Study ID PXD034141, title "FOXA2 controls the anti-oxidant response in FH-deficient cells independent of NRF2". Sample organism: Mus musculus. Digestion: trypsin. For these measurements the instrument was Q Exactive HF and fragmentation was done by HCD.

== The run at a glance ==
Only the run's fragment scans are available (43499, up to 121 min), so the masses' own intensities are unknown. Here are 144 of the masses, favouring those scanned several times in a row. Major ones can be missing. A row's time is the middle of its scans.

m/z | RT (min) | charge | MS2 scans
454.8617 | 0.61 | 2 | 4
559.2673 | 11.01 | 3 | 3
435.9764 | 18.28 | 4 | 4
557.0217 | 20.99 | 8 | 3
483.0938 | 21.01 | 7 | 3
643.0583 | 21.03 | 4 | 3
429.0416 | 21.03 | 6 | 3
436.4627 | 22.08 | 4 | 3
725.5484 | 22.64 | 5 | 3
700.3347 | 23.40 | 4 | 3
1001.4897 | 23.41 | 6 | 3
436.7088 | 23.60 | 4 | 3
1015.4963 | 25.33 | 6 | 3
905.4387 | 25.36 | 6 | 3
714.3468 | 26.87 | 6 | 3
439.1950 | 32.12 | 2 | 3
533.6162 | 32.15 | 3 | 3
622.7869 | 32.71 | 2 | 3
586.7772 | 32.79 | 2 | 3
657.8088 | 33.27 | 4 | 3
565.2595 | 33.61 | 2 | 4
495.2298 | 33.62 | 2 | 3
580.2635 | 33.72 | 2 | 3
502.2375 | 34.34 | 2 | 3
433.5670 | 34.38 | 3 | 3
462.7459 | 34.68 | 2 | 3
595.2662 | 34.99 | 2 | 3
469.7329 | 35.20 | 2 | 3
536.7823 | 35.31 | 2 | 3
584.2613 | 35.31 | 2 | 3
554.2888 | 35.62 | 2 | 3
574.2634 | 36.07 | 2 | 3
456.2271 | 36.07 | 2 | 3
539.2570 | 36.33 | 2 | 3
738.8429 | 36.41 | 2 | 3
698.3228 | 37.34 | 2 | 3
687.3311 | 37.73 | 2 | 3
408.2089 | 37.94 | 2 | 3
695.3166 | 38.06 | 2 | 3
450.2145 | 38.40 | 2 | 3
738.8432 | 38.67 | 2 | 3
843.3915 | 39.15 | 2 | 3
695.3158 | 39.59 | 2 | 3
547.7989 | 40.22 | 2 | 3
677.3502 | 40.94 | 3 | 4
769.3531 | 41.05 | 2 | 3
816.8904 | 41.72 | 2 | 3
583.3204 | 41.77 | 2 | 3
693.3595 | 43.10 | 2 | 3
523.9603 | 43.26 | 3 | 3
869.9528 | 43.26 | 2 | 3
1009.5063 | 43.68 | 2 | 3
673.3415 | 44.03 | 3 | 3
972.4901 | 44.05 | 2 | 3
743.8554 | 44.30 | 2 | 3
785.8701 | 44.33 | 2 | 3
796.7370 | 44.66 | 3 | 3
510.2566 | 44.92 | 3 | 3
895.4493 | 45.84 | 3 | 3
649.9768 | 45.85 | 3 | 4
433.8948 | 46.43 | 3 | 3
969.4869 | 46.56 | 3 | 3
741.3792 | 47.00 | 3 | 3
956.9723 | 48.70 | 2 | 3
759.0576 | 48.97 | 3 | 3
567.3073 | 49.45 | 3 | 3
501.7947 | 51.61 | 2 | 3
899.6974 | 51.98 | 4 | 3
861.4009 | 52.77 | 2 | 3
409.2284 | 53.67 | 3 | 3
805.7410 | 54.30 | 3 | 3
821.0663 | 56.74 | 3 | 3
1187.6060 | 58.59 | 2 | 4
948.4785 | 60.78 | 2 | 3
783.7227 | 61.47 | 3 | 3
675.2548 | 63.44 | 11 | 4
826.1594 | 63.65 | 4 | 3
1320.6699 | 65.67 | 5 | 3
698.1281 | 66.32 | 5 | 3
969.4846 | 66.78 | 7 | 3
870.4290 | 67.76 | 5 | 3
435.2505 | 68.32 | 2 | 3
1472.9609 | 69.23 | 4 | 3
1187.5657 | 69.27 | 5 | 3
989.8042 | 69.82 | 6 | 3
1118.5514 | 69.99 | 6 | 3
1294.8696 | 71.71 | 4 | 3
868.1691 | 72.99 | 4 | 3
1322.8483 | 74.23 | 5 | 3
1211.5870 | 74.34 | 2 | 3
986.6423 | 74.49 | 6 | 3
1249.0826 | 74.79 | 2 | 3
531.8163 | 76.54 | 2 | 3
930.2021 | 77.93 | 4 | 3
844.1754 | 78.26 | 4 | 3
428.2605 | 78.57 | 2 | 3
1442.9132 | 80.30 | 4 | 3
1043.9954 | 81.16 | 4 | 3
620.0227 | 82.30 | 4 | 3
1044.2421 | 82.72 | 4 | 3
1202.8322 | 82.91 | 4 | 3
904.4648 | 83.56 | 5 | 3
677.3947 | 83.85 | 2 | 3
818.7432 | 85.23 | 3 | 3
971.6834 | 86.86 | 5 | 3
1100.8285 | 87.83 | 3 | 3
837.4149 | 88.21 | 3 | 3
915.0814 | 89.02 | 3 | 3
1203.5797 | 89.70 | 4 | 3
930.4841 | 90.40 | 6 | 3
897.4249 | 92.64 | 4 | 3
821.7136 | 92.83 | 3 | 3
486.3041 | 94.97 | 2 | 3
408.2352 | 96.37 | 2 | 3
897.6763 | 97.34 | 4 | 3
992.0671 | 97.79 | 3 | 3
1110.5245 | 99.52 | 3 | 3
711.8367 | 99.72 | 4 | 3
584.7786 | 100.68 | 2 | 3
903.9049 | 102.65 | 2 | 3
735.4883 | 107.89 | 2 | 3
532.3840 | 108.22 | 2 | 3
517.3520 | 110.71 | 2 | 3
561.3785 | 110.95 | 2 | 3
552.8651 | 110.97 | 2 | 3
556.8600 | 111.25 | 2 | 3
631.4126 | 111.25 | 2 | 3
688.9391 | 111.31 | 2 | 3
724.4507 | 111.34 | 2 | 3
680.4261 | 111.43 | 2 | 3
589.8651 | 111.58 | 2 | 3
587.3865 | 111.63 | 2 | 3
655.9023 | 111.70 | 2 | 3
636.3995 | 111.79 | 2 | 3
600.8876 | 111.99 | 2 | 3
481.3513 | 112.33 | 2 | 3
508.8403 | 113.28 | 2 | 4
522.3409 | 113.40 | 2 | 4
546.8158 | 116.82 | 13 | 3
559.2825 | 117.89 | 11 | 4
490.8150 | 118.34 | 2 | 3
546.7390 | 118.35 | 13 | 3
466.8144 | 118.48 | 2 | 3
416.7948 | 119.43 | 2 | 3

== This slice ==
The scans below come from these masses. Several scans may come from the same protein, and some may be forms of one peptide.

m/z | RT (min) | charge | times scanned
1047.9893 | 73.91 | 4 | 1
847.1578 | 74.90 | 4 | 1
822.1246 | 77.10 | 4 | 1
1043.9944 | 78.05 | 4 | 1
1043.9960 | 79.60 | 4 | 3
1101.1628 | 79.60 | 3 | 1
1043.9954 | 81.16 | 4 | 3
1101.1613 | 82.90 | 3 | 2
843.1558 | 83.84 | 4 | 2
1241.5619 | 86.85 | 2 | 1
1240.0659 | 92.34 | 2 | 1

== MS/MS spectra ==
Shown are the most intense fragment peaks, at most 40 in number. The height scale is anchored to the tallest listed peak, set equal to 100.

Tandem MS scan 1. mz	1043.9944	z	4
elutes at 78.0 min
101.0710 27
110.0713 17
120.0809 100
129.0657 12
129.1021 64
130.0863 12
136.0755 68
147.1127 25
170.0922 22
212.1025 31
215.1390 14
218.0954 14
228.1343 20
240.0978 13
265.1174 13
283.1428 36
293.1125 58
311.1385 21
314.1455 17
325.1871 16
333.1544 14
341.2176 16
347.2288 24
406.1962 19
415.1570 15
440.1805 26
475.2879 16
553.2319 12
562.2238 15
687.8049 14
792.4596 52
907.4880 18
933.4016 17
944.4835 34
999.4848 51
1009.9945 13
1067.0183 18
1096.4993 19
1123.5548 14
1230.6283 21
Sequences that fit:
#1 ADNNFNKEQQNAFYEILNMPNLNEEQRN(deam)GFIQSLK selected as M+1	more likely than not
#2 ADNNFNKEQQN(deam)AFYEILNMPNLNEEQRN(deam)GFIQSLK	less likely
From: Immunoglobulin G-binding protein A (spa, P38507, Staphylococcus aureus), a common contaminant, if the peptide is right
Annotated peaks for the leading candidate:
101.0710 27 = imm Q
110.0713 17 = unknown
120.0809 100 = imm F
129.0657 12 = unknown
129.1021 64 = y1-H2O
130.0863 12 = y1-NH3
136.0755 68 = imm Y
147.1127 25 = y1
170.0922 22 = unknown
212.1025 31 = internal PN
215.1390 14 = unknown
218.0954 14 = unknown
228.1343 20 = internal LN
240.0978 13 = unknown
265.1174 13 = internal YE-CO
283.1428 36 = internal FY-CO
293.1125 58 = internal YE
311.1385 21 = internal FY
314.1455 17 = internal QNA
325.1871 16 = internal PNL
333.1544 14 = internal NAF
341.2176 16 = internal ILN
347.2288 24 = y3
406.1962 19 = internal YEI
415.1570 15 = b4
440.1805 26 = internal FYE
475.2879 16 = y4
553.2319 12 = unknown
562.2238 15 = b5
687.8049 14 = b12++
792.4596 52 = y7
907.4880 18 = y8
933.4016 17 = b8
944.4835 34 = y16++
999.4848 51 = unknown
1009.9945 13 = y17++
1067.0183 18 = y18++
1096.4993 19 = unknown
1123.5548 14 = y19++
1230.6283 21 = unknown

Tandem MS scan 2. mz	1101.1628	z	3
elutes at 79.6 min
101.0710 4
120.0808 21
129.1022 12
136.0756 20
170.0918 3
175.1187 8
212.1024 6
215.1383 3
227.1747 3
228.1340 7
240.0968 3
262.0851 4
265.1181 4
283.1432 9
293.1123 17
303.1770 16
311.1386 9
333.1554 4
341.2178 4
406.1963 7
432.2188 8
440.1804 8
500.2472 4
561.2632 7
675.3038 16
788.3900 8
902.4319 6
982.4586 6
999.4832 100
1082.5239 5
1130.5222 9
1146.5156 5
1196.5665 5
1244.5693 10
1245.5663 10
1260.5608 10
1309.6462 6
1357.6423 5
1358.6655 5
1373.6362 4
Sequences that fit:
#1 ADN(deam)NFNKEQQNAFYEILNM(ox)PNLNEEQR selected as M+1	less likely
#2 ADNNFN(deam)KEQQN(deam)AFYEILNM(ox)PNLNEEQR	less likely
#3 ADNN(deam)FNKEQQN(deam)AFYEILNM(ox)PNLNEEQR	less likely
#4 ADN(deam)NFNKEQQN(deam)AFYEILNM(ox)PNLNEEQR	less likely
From: Immunoglobulin G-binding protein A (spa, P38507, Staphylococcus aureus), a common contaminant, if the peptide is right
Annotated peaks for the leading candidate:
101.0710 4 = imm Q
120.0808 21 = imm F
129.1022 12 = unknown
136.0756 20 = imm Y
170.0918 3 = unknown
175.1187 8 = y1
212.1024 6 = internal PN
215.1383 3 = unknown
227.1747 3 = internal IL
228.1340 7 = internal LN
240.0968 3 = unknown
262.0851 4 = internal NM(ox)
265.1181 4 = internal YE-CO
283.1432 9 = internal FY-CO
293.1123 17 = internal YE
303.1770 16 = y2
311.1386 9 = internal FY
333.1554 4 = internal NAF
341.2178 4 = internal ILN
406.1963 7 = internal YEI
432.2188 8 = y3
440.1804 8 = internal FYE
500.2472 4 = y8++
561.2632 7 = y4
675.3038 16 = y5
788.3900 8 = y6
902.4319 6 = y7
982.4586 6 = y8-NH3
999.4832 100 = y8
1082.5239 5 = y9-CH4SO
1130.5222 9 = unknown
1146.5156 5 = y9
1196.5665 5 = y10-CH4SO
1244.5693 10 = unknown
1245.5663 10 = unknown
1260.5608 10 = y10
1309.6462 6 = y11-CH4SO
1357.6423 5 = unknown
1358.6655 5 = unknown
1373.6362 4 = y11

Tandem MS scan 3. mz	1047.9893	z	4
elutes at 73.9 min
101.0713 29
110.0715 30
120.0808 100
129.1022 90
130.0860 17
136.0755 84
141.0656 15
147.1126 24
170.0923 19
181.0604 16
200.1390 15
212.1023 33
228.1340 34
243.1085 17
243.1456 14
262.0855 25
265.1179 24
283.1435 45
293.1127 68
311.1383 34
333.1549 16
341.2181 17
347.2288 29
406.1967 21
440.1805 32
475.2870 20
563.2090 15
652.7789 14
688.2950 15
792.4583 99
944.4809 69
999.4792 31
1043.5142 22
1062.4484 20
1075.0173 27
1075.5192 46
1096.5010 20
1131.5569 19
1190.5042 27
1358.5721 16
Sequences that fit:
#1 ADN(deam)NFNKEQQNAFYEILNM(ox)PNLNEEQRN(deam)GFIQSLK	less likely
#2 ADNN(deam)FNKEQQNAFYEILNM(ox)PNLNEEQRN(deam)GFIQSLK	less likely
#3 ADNNFN(deam)KEQQNAFYEILNM(ox)PNLNEEQRN(deam)GFIQSLK	less likely
The peaks do not settle the modification site.
From: Immunoglobulin G-binding protein A (spa, P38507, Staphylococcus aureus), a common contaminant, if the peptide is right
Annotated peaks for the leading candidate:
101.0713 29 = imm Q
110.0715 30 = unknown
120.0808 100 = imm F
129.1022 90 = y1-H2O
130.0860 17 = y1-NH3
136.0755 84 = imm Y
141.0656 15 = unknown
147.1126 24 = y1
170.0923 19 = unknown
181.0604 16 = unknown
200.1390 15 = internal LN-CO
212.1023 33 = internal PN
228.1340 34 = internal LN
243.1085 17 = internal QN
243.1456 14 = internal NK
262.0855 25 = internal NM(ox)
265.1179 24 = internal YE-CO
283.1435 45 = internal FY-CO
293.1127 68 = internal YE
311.1383 34 = internal FY
333.1549 16 = internal NAF
341.2181 17 = internal ILN
347.2288 29 = y3
406.1967 21 = internal YEI
440.1805 32 = internal FYE
475.2870 20 = y4
563.2090 15 = b5
652.7789 14 = b11++
688.2950 15 = b12++
792.4583 99 = y7
944.4809 69 = y16++
999.4792 31 = unknown
1043.5142 22 = unknown
1062.4484 20 = b9
1075.0173 27 = y18++
1075.5192 46 = y18++ iso1
1096.5010 20 = unknown
1131.5569 19 = y19++
1190.5042 27 = b10
1358.5721 16 = unknown

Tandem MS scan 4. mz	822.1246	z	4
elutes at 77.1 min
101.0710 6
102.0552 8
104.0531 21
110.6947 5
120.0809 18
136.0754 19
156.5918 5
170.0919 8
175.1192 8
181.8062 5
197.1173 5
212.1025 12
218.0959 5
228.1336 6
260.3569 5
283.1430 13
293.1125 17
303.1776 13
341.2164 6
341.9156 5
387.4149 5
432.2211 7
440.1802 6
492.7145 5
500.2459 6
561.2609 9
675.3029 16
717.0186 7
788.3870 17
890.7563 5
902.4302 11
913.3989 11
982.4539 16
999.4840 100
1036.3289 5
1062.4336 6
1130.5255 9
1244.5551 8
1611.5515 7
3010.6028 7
Sequences that fit:
#1 ADN(deam)NFNKEQQNAFYEILNMPNLNEEQR selected as M+1	less likely
#2 ADN(deam)NFNKEQQN(deam)AFYEILNMPNLNEEQR	less likely
#3 ADNN(deam)FNKEQQN(deam)AFYEILNMPNLNEEQR	less likely
#4 ADNNFN(deam)KEQQN(deam)AFYEILNMPNLNEEQR	less likely
From: Immunoglobulin G-binding protein A (spa, P38507, Staphylococcus aureus), a common contaminant, if the peptide is right
Annotated peaks for the leading candidate:
101.0710 6 = imm Q
102.0552 8 = imm E
104.0531 21 = imm M
110.6947 5 = unknown
120.0809 18 = imm F
136.0754 19 = imm Y
156.5918 5 = unknown
170.0919 8 = unknown
175.1192 8 = y1
181.8062 5 = unknown
197.1173 5 = unknown
212.1025 12 = internal PN
218.0959 5 = unknown
228.1336 6 = internal LN
260.3569 5 = unknown
283.1430 13 = unknown
293.1125 17 = internal YE
303.1776 13 = y2
341.2164 6 = internal ILN
341.9156 5 = unknown
387.4149 5 = unknown
432.2211 7 = y3
440.1802 6 = internal FYE
492.7145 5 = unknown
500.2459 6 = y8++
561.2609 9 = y4
675.3029 16 = y5
717.0186 7 = unknown
788.3870 17 = y6
890.7563 5 = unknown
902.4302 11 = y7
913.3989 11 = unknown
982.4539 16 = y8-NH3
999.4840 100 = y8
1036.3289 5 = unknown
1062.4336 6 = b9
1130.5255 9 = y9
1244.5551 8 = y10
1611.5515 7 = unknown
3010.6028 7 = unknown

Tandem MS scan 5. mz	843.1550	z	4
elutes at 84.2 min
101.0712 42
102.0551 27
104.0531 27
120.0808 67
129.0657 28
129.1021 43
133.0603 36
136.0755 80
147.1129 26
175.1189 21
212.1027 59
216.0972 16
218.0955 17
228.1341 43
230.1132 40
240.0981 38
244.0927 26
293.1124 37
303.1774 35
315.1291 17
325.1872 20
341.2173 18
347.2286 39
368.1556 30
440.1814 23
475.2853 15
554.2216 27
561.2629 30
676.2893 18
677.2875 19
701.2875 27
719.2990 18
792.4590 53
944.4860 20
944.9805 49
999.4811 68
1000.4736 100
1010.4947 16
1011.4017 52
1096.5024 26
Sequences that fit:
#1 EQQN(deam)AFYEILNMPNLNEEQRN(deam)GFIQSLK	about even
#2 EQQN(deam)AFYEILNMPN(deam)LNEEQRNGFIQSLK	less likely
#3 EQQN(deam)AFYEILNMPNLN(deam)EEQRNGFIQSLK	less likely
The peaks do not settle the modification site.
From: Immunoglobulin G-binding protein A (spa, P38507, Staphylococcus aureus), a common contaminant, if the peptide is right
Annotated peaks for the leading candidate:
101.0712 42 = imm Q
102.0551 27 = a1
104.0531 27 = imm M
120.0808 67 = imm F
129.0657 28 = unknown
129.1021 43 = y1-H2O
133.0603 36 = unknown
136.0755 80 = imm Y
147.1129 26 = y1
175.1189 21 = unknown
212.1027 59 = internal PN
216.0972 16 = internal QS
218.0955 17 = unknown
228.1341 43 = internal LN
230.1132 40 = a2
240.0981 38 = b2-H2O
244.0927 26 = internal QN(deam)
293.1124 37 = internal YE
303.1774 35 = unknown
315.1291 17 = internal QN(deam)A
325.1872 20 = internal PNL
341.2173 18 = internal ILN
347.2286 39 = y3
368.1556 30 = b3-H2O
440.1814 23 = internal FYE
475.2853 15 = y4
554.2216 27 = b5-H2O
561.2629 30 = unknown
676.2893 18 = unknown
677.2875 19 = unknown
701.2875 27 = b6-H2O
719.2990 18 = b6
792.4590 53 = y7
944.4860 20 = y16++
944.9805 49 = unknown
999.4811 68 = unknown
1000.4736 100 = unknown
1010.4947 16 = unknown
1011.4017 52 = b8
1096.5024 26 = unknown

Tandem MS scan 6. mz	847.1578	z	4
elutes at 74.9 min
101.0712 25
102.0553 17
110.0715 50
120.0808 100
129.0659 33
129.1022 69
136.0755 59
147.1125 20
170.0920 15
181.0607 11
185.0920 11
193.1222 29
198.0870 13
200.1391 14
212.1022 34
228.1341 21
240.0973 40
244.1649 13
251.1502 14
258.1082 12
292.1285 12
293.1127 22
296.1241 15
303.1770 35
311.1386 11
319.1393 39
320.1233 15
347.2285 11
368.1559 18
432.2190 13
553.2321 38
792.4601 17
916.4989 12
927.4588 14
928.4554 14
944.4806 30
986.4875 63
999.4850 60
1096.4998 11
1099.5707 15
Sequences that fit:
#1 EQQNAFYEILNM(ox)PNLNEEQRN(deam)GFIQSLK selected as M+1	about even
#2 EQQNAFYEILN(deam)M(ox)PNLNEEQRN(deam)GFIQSLK	less likely
Either deamidation, or the instrument picked a heavier isotope.
From: Immunoglobulin G-binding protein A (spa, P38507, Staphylococcus aureus), a common contaminant, if the peptide is right
Annotated peaks for the leading candidate:
101.0712 25 = imm Q
102.0553 17 = a1
110.0715 50 = unknown
120.0808 100 = imm F
129.0659 33 = unknown
129.1022 69 = y1-H2O
136.0755 59 = imm Y
147.1125 20 = y1
170.0920 15 = unknown
181.0607 11 = unknown
185.0920 11 = unknown
193.1222 29 = unknown
198.0870 13 = unknown
200.1391 14 = unknown
212.1022 34 = unknown
228.1341 21 = unknown
240.0973 40 = b2-H2O
244.1649 13 = unknown
251.1502 14 = unknown
258.1082 12 = b2
292.1285 12 = unknown
293.1127 22 = unknown
296.1241 15 = unknown
303.1770 35 = unknown
311.1386 11 = unknown
319.1393 39 = unknown
320.1233 15 = internal N(deam)GF
347.2285 11 = y3
368.1559 18 = b3-H2O
432.2190 13 = unknown
553.2321 38 = b5-H2O
792.4601 17 = y7
916.4989 12 = unknown
927.4588 14 = unknown
928.4554 14 = unknown
944.4806 30 = y16++
986.4875 63 = unknown
999.4850 60 = unknown
1096.4998 11 = unknown
1099.5707 15 = unknown

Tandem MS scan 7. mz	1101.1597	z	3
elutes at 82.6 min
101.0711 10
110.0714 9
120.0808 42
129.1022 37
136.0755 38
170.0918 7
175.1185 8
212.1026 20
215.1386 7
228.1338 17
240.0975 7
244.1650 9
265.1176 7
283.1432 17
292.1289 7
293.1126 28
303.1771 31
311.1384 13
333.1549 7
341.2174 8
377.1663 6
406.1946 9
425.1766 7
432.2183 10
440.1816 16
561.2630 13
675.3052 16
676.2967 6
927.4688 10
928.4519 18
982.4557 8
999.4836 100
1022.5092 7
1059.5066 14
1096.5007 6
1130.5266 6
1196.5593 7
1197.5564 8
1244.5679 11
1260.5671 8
Sequences that fit:
#1 ADNN(deam)FNKEQQN(deam)AFYEILNM(ox)PNLNEEQR	less likely
#2 ADNNFN(deam)KEQQN(deam)AFYEILNM(ox)PNLNEEQR	less likely
#3 ADN(deam)NFNKEQQN(deam)AFYEILNM(ox)PNLNEEQR	less likely
#4 ADNN(deam)FN(deam)KEQQNAFYEILNM(ox)PNLNEEQR	less likely
The peaks do not settle the modification site.
From: Immunoglobulin G-binding protein A (spa, P38507, Staphylococcus aureus), a common contaminant, if the peptide is right
Annotated peaks for the leading candidate:
101.0711 10 = imm Q
110.0714 9 = unknown
120.0808 42 = imm F
129.1022 37 = unknown
136.0755 38 = imm Y
170.0918 7 = unknown
175.1185 8 = y1
212.1026 20 = internal PN
215.1386 7 = unknown
228.1338 17 = internal LN
240.0975 7 = unknown
244.1650 9 = unknown
265.1176 7 = internal YE-CO
283.1432 17 = internal FY-CO
292.1289 7 = unknown
293.1126 28 = internal YE
303.1771 31 = y2
311.1384 13 = internal FY
333.1549 7 = unknown
341.2174 8 = internal ILN
377.1663 6 = unknown
406.1946 9 = internal YEI
425.1766 7 = unknown
432.2183 10 = y3
440.1816 16 = internal FYE
561.2630 13 = y4
675.3052 16 = y5
676.2967 6 = unknown
927.4688 10 = unknown
928.4519 18 = unknown
982.4557 8 = y8-NH3
999.4836 100 = y8
1022.5092 7 = unknown
1059.5066 14 = unknown
1096.5007 6 = unknown
1130.5266 6 = unknown
1196.5593 7 = y10-CH4SO
1197.5564 8 = y10-CH4SO iso1
1244.5679 11 = unknown
1260.5671 8 = y10

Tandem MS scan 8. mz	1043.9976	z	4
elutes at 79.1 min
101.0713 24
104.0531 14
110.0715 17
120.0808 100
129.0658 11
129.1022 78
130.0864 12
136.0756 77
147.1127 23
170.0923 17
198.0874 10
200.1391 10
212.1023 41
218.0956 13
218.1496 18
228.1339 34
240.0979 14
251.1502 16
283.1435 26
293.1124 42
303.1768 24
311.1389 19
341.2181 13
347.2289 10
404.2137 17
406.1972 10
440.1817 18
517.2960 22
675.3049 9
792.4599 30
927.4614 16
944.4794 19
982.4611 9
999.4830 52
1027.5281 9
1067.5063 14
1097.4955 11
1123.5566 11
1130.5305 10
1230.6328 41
Sequences that fit:
#1 ADNNFNKEQQNAFYEILN(deam)MPNLNEEQRN(deam)GFIQSLK	less likely
#2 ADNNFNKEQQN(deam)AFYEILNMPNLNEEQRN(deam)GFIQSLK	less likely
#3 ADNNFN(deam)KEQQNAFYEILNMPNLNEEQRN(deam)GFIQSLK	less likely
#4 ADN(deam)NFNKEQQNAFYEILNMPNLNEEQRN(deam)GFIQSLK	less likely
The peaks do not settle the modification site.
From: Immunoglobulin G-binding protein A (spa, P38507, Staphylococcus aureus), a common contaminant, if the peptide is right
Annotated peaks for the leading candidate:
101.0713 24 = imm Q
104.0531 14 = imm M
110.0715 17 = unknown
120.0808 100 = imm F
129.0658 11 = unknown
129.1022 78 = y1-H2O
130.0864 12 = y1-NH3
136.0756 77 = imm Y
147.1127 23 = y1
170.0923 17 = unknown
198.0874 10 = unknown
200.1391 10 = unknown
212.1023 41 = unknown
218.0956 13 = unknown
218.1496 18 = unknown
228.1339 34 = unknown
240.0979 14 = unknown
251.1502 16 = unknown
283.1435 26 = unknown
293.1124 42 = unknown
303.1768 24 = unknown
311.1389 19 = unknown
341.2181 13 = unknown
347.2289 10 = y3
404.2137 17 = unknown
406.1972 10 = internal YEI
440.1817 18 = internal FYE
517.2960 22 = unknown
675.3049 9 = unknown
792.4599 30 = y7
927.4614 16 = unknown
944.4794 19 = y16++
982.4611 9 = unknown
999.4830 52 = unknown
1027.5281 9 = unknown
1067.5063 14 = y18++
1097.4955 11 = unknown
1123.5566 11 = unknown
1130.5305 10 = unknown
1230.6328 41 = unknown

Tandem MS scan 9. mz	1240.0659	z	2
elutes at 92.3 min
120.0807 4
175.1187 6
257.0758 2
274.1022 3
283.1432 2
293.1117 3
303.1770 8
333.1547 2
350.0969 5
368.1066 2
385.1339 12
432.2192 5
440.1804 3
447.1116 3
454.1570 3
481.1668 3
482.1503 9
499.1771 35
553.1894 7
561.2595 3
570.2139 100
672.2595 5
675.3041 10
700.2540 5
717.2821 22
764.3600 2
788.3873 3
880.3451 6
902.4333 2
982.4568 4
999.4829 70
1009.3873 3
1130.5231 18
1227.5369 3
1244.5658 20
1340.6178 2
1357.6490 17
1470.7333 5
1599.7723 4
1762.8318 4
Sequences that fit:
#1 EQQN(-nh3)AFYEILNM(ox)PNLNEEQR	less likely
#2 EQQNAFYEILN(-nh3)M(ox)PNLNEEQR	less likely
#3 EQ(-nh3)QNAFYEILNM(ox)PNLNEEQR	less likely
#4 EQQ(-nh3)NAFYEILNM(ox)PNLNEEQR	less likely
The peaks do not settle the modification site.
From: Immunoglobulin G-binding protein A (spa, P38507, Staphylococcus aureus), a common contaminant, if the peptide is right
Annotated peaks for the leading candidate:
120.0807 4 = imm F
175.1187 6 = y1
257.0758 2 = unknown
274.1022 3 = unknown
283.1432 2 = unknown
293.1117 3 = unknown
303.1770 8 = y2
333.1547 2 = unknown
350.0969 5 = unknown
368.1066 2 = unknown
385.1339 12 = unknown
432.2192 5 = y3
440.1804 3 = internal FYE
447.1116 3 = unknown
454.1570 3 = unknown
481.1668 3 = unknown
482.1503 9 = unknown
499.1771 35 = unknown
553.1894 7 = unknown
561.2595 3 = y4
570.2139 100 = unknown
672.2595 5 = unknown
675.3041 10 = y5
700.2540 5 = unknown
717.2821 22 = unknown
764.3600 2 = unknown
788.3873 3 = y6
880.3451 6 = unknown
902.4333 2 = y7
982.4568 4 = y8-NH3
999.4829 70 = y8
1009.3873 3 = unknown
1130.5231 18 = unknown
1227.5369 3 = unknown
1244.5658 20 = unknown
1340.6178 2 = unknown
1357.6490 17 = unknown
1470.7333 5 = unknown
1599.7723 4 = unknown
1762.8318 4 = unknown

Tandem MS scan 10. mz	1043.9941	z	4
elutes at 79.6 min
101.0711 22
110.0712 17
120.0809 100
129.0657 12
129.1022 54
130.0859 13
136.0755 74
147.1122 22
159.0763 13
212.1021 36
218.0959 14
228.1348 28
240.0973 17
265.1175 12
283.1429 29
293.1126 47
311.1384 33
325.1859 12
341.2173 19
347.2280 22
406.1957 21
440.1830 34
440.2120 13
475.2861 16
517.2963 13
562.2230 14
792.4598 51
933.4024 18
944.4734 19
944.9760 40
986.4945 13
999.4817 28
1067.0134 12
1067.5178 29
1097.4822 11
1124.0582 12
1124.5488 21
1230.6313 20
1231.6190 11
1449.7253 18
Sequences that fit:
#1 ADNNFNKEQQNAFYEILNMPNLN(deam)EEQRN(deam)GFIQSLK	about even
#2 ADNNFNKEQQNAFYEILNMPN(deam)LNEEQRN(deam)GFIQSLK	less likely
#3 ADNNFNKEQQNAFYEILN(deam)MPNLNEEQRN(deam)GFIQSLK	less likely
The peaks do not settle the modification site.
From: Immunoglobulin G-binding protein A (spa, P38507, Staphylococcus aureus), a common contaminant, if the peptide is right
Annotated peaks for the leading candidate:
101.0711 22 = imm Q
110.0712 17 = unknown
120.0809 100 = imm F
129.0657 12 = unknown
129.1022 54 = y1-H2O
130.0859 13 = y1-NH3
136.0755 74 = imm Y
147.1122 22 = y1
159.0763 13 = a2
212.1021 36 = internal PN
218.0959 14 = unknown
228.1348 28 = internal LN
240.0973 17 = unknown
265.1175 12 = internal YE-CO
283.1429 29 = internal FY-CO
293.1126 47 = internal YE
311.1384 33 = internal FY
325.1859 12 = internal PNL
341.2173 19 = internal ILN
347.2280 22 = y3
406.1957 21 = internal YEI
440.1830 34 = internal FYE
440.2120 13 = internal PNLN(deam)
475.2861 16 = y4
517.2963 13 = unknown
562.2230 14 = b5
792.4598 51 = y7
933.4024 18 = b8
944.4734 19 = unknown
944.9760 40 = y16++
986.4945 13 = unknown
999.4817 28 = unknown
1067.0134 12 = unknown
1067.5178 29 = y18++
1097.4822 11 = unknown
1124.0582 12 = y19++
1124.5488 21 = unknown
1230.6313 20 = unknown
1231.6190 11 = unknown
1449.7253 18 = y12

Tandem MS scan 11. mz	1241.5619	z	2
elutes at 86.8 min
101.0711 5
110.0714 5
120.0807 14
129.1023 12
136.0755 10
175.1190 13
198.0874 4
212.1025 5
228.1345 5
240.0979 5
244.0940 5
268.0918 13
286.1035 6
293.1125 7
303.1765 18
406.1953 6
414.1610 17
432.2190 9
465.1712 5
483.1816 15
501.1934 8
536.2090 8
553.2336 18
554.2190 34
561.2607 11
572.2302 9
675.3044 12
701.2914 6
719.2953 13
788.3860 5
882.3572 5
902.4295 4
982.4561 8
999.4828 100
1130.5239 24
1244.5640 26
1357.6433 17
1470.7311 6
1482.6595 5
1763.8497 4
Sequences that fit:
#1 EQ(deam)QNAFYEILNMPNLNEEQR selected as M+1	highly likely
From: Immunoglobulin G-binding protein A (spa, P38507, Staphylococcus aureus), a common contaminant
Annotated peaks:
101.0711 5 = imm Q
110.0714 5 = unknown
120.0807 14 = imm F
129.1023 12 = unknown
136.0755 10 = imm Y
175.1190 13 = y1
198.0874 4 = unknown
212.1025 5 = internal PN
228.1345 5 = internal LN
240.0979 5 = unknown
244.0940 5 = internal NE
268.0918 13 = unknown
286.1035 6 = unknown
293.1125 7 = internal YE
303.1765 18 = y2
406.1953 6 = internal YEI
414.1610 17 = unknown
432.2190 9 = y3
465.1712 5 = unknown
483.1816 15 = b4-H2O
501.1934 8 = b4
536.2090 8 = unknown
553.2336 18 = unknown
554.2190 34 = b5-H2O
561.2607 11 = y4
572.2302 9 = b5
675.3044 12 = y5
701.2914 6 = b6-H2O
719.2953 13 = b6
788.3860 5 = y6
882.3572 5 = b7
902.4295 4 = y7
982.4561 8 = y8-NH3
999.4828 100 = y8
1130.5239 24 = y9
1244.5640 26 = y10
1357.6433 17 = y11
1470.7311 6 = y12
1482.6595 5 = b12
1763.8497 4 = unknown

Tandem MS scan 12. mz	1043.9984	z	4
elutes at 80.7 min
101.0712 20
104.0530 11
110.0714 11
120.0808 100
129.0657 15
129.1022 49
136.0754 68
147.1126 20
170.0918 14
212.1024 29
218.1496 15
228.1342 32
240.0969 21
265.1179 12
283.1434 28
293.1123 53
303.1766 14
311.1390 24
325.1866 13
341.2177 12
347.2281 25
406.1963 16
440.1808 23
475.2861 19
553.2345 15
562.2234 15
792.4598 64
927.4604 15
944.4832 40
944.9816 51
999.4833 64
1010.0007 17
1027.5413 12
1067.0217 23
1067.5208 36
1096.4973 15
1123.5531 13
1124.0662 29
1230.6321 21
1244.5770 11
Sequences that fit:
#1 ADNNFNKEQQNAFYEILNMPNLNEEQRN(deam)GFIQSLK selected as M+1	about even
#2 ADNNFNKEQQN(deam)AFYEILNMPNLNEEQRN(deam)GFIQSLK	less likely
#3 ADNNFN(deam)KEQQNAFYEILNMPNLNEEQRN(deam)GFIQSLK	less likely
#4 ADNNFNKEQQNAFYEILN(deam)MPNLNEEQRN(deam)GFIQSLK	less likely
From: Immunoglobulin G-binding protein A (spa, P38507, Staphylococcus aureus), a common contaminant, if the peptide is right
Annotated peaks for the leading candidate:
101.0712 20 = imm Q
104.0530 11 = imm M
110.0714 11 = unknown
120.0808 100 = imm F
129.0657 15 = unknown
129.1022 49 = y1-H2O
136.0754 68 = imm Y
147.1126 20 = y1
170.0918 14 = unknown
212.1024 29 = unknown
218.1496 15 = unknown
228.1342 32 = unknown
240.0969 21 = unknown
265.1179 12 = unknown
283.1434 28 = unknown
293.1123 53 = unknown
303.1766 14 = unknown
311.1390 24 = unknown
325.1866 13 = internal PNL
341.2177 12 = internal ILN
347.2281 25 = y3
406.1963 16 = internal YEI
440.1808 23 = internal FYE
475.2861 19 = y4
553.2345 15 = unknown
562.2234 15 = b5
792.4598 64 = y7
927.4604 15 = unknown
944.4832 40 = y16++
944.9816 51 = y16++ iso1
999.4833 64 = unknown
1010.0007 17 = y17++
1027.5413 12 = unknown
1067.0217 23 = y18++
1067.5208 36 = y18++ iso1
1096.4973 15 = unknown
1123.5531 13 = y19++
1124.0662 29 = unknown
1230.6321 21 = unknown
1244.5770 11 = unknown

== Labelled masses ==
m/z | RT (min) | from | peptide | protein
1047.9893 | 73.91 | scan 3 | ADN(deam)NFNKEQQNAFYEILNM(ox)PNLNEEQRN(deam)GFIQSLK (only a guess) | spa of Staphylococcus aureus, a contaminant, if the peptide is right
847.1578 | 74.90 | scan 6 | EQQNAFYEILNM(ox)PNLNEEQRN(deam)GFIQSLK selected as M+1 (only a guess) | spa of Staphylococcus aureus, a contaminant, if the peptide is right
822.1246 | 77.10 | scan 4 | ADN(deam)NFNKEQQNAFYEILNMPNLNEEQR selected as M+1 (only a guess) | spa of Staphylococcus aureus, a contaminant, if the peptide is right
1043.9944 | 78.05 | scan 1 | ADNNFNKEQQNAFYEILNMPNLNEEQRN(deam)GFIQSLK selected as M+1 (uncertain) | spa of Staphylococcus aureus, a contaminant, if the peptide is right
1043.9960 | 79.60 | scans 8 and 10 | ADNNFNKEQQNAFYEILNMPNLN(deam)EEQRN(deam)GFIQSLK (only a guess) | spa of Staphylococcus aureus, a contaminant, if the peptide is right
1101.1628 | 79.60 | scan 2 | ADN(deam)NFNKEQQNAFYEILNM(ox)PNLNEEQR selected as M+1 (only a guess) | spa of Staphylococcus aureus, a contaminant, if the peptide is right
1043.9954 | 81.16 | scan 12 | ADNNFNKEQQNAFYEILNMPNLNEEQRN(deam)GFIQSLK selected as M+1 (only a guess) | spa of Staphylococcus aureus, a contaminant, if the peptide is right
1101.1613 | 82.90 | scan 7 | ADNN(deam)FNKEQQN(deam)AFYEILNM(ox)PNLNEEQR (only a guess) | spa of Staphylococcus aureus, a contaminant, if the peptide is right
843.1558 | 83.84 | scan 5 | EQQN(deam)AFYEILNMPNLNEEQRN(deam)GFIQSLK (uncertain) | spa of Staphylococcus aureus, a contaminant, if the peptide is right
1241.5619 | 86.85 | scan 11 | EQ(deam)QNAFYEILNMPNLNEEQR selected as M+1 | spa of Staphylococcus aureus, a contaminant
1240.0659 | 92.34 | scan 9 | EQQN(-nh3)AFYEILNM(ox)PNLNEEQR (only a guess) | spa of Staphylococcus aureus, a contaminant, if the peptide is right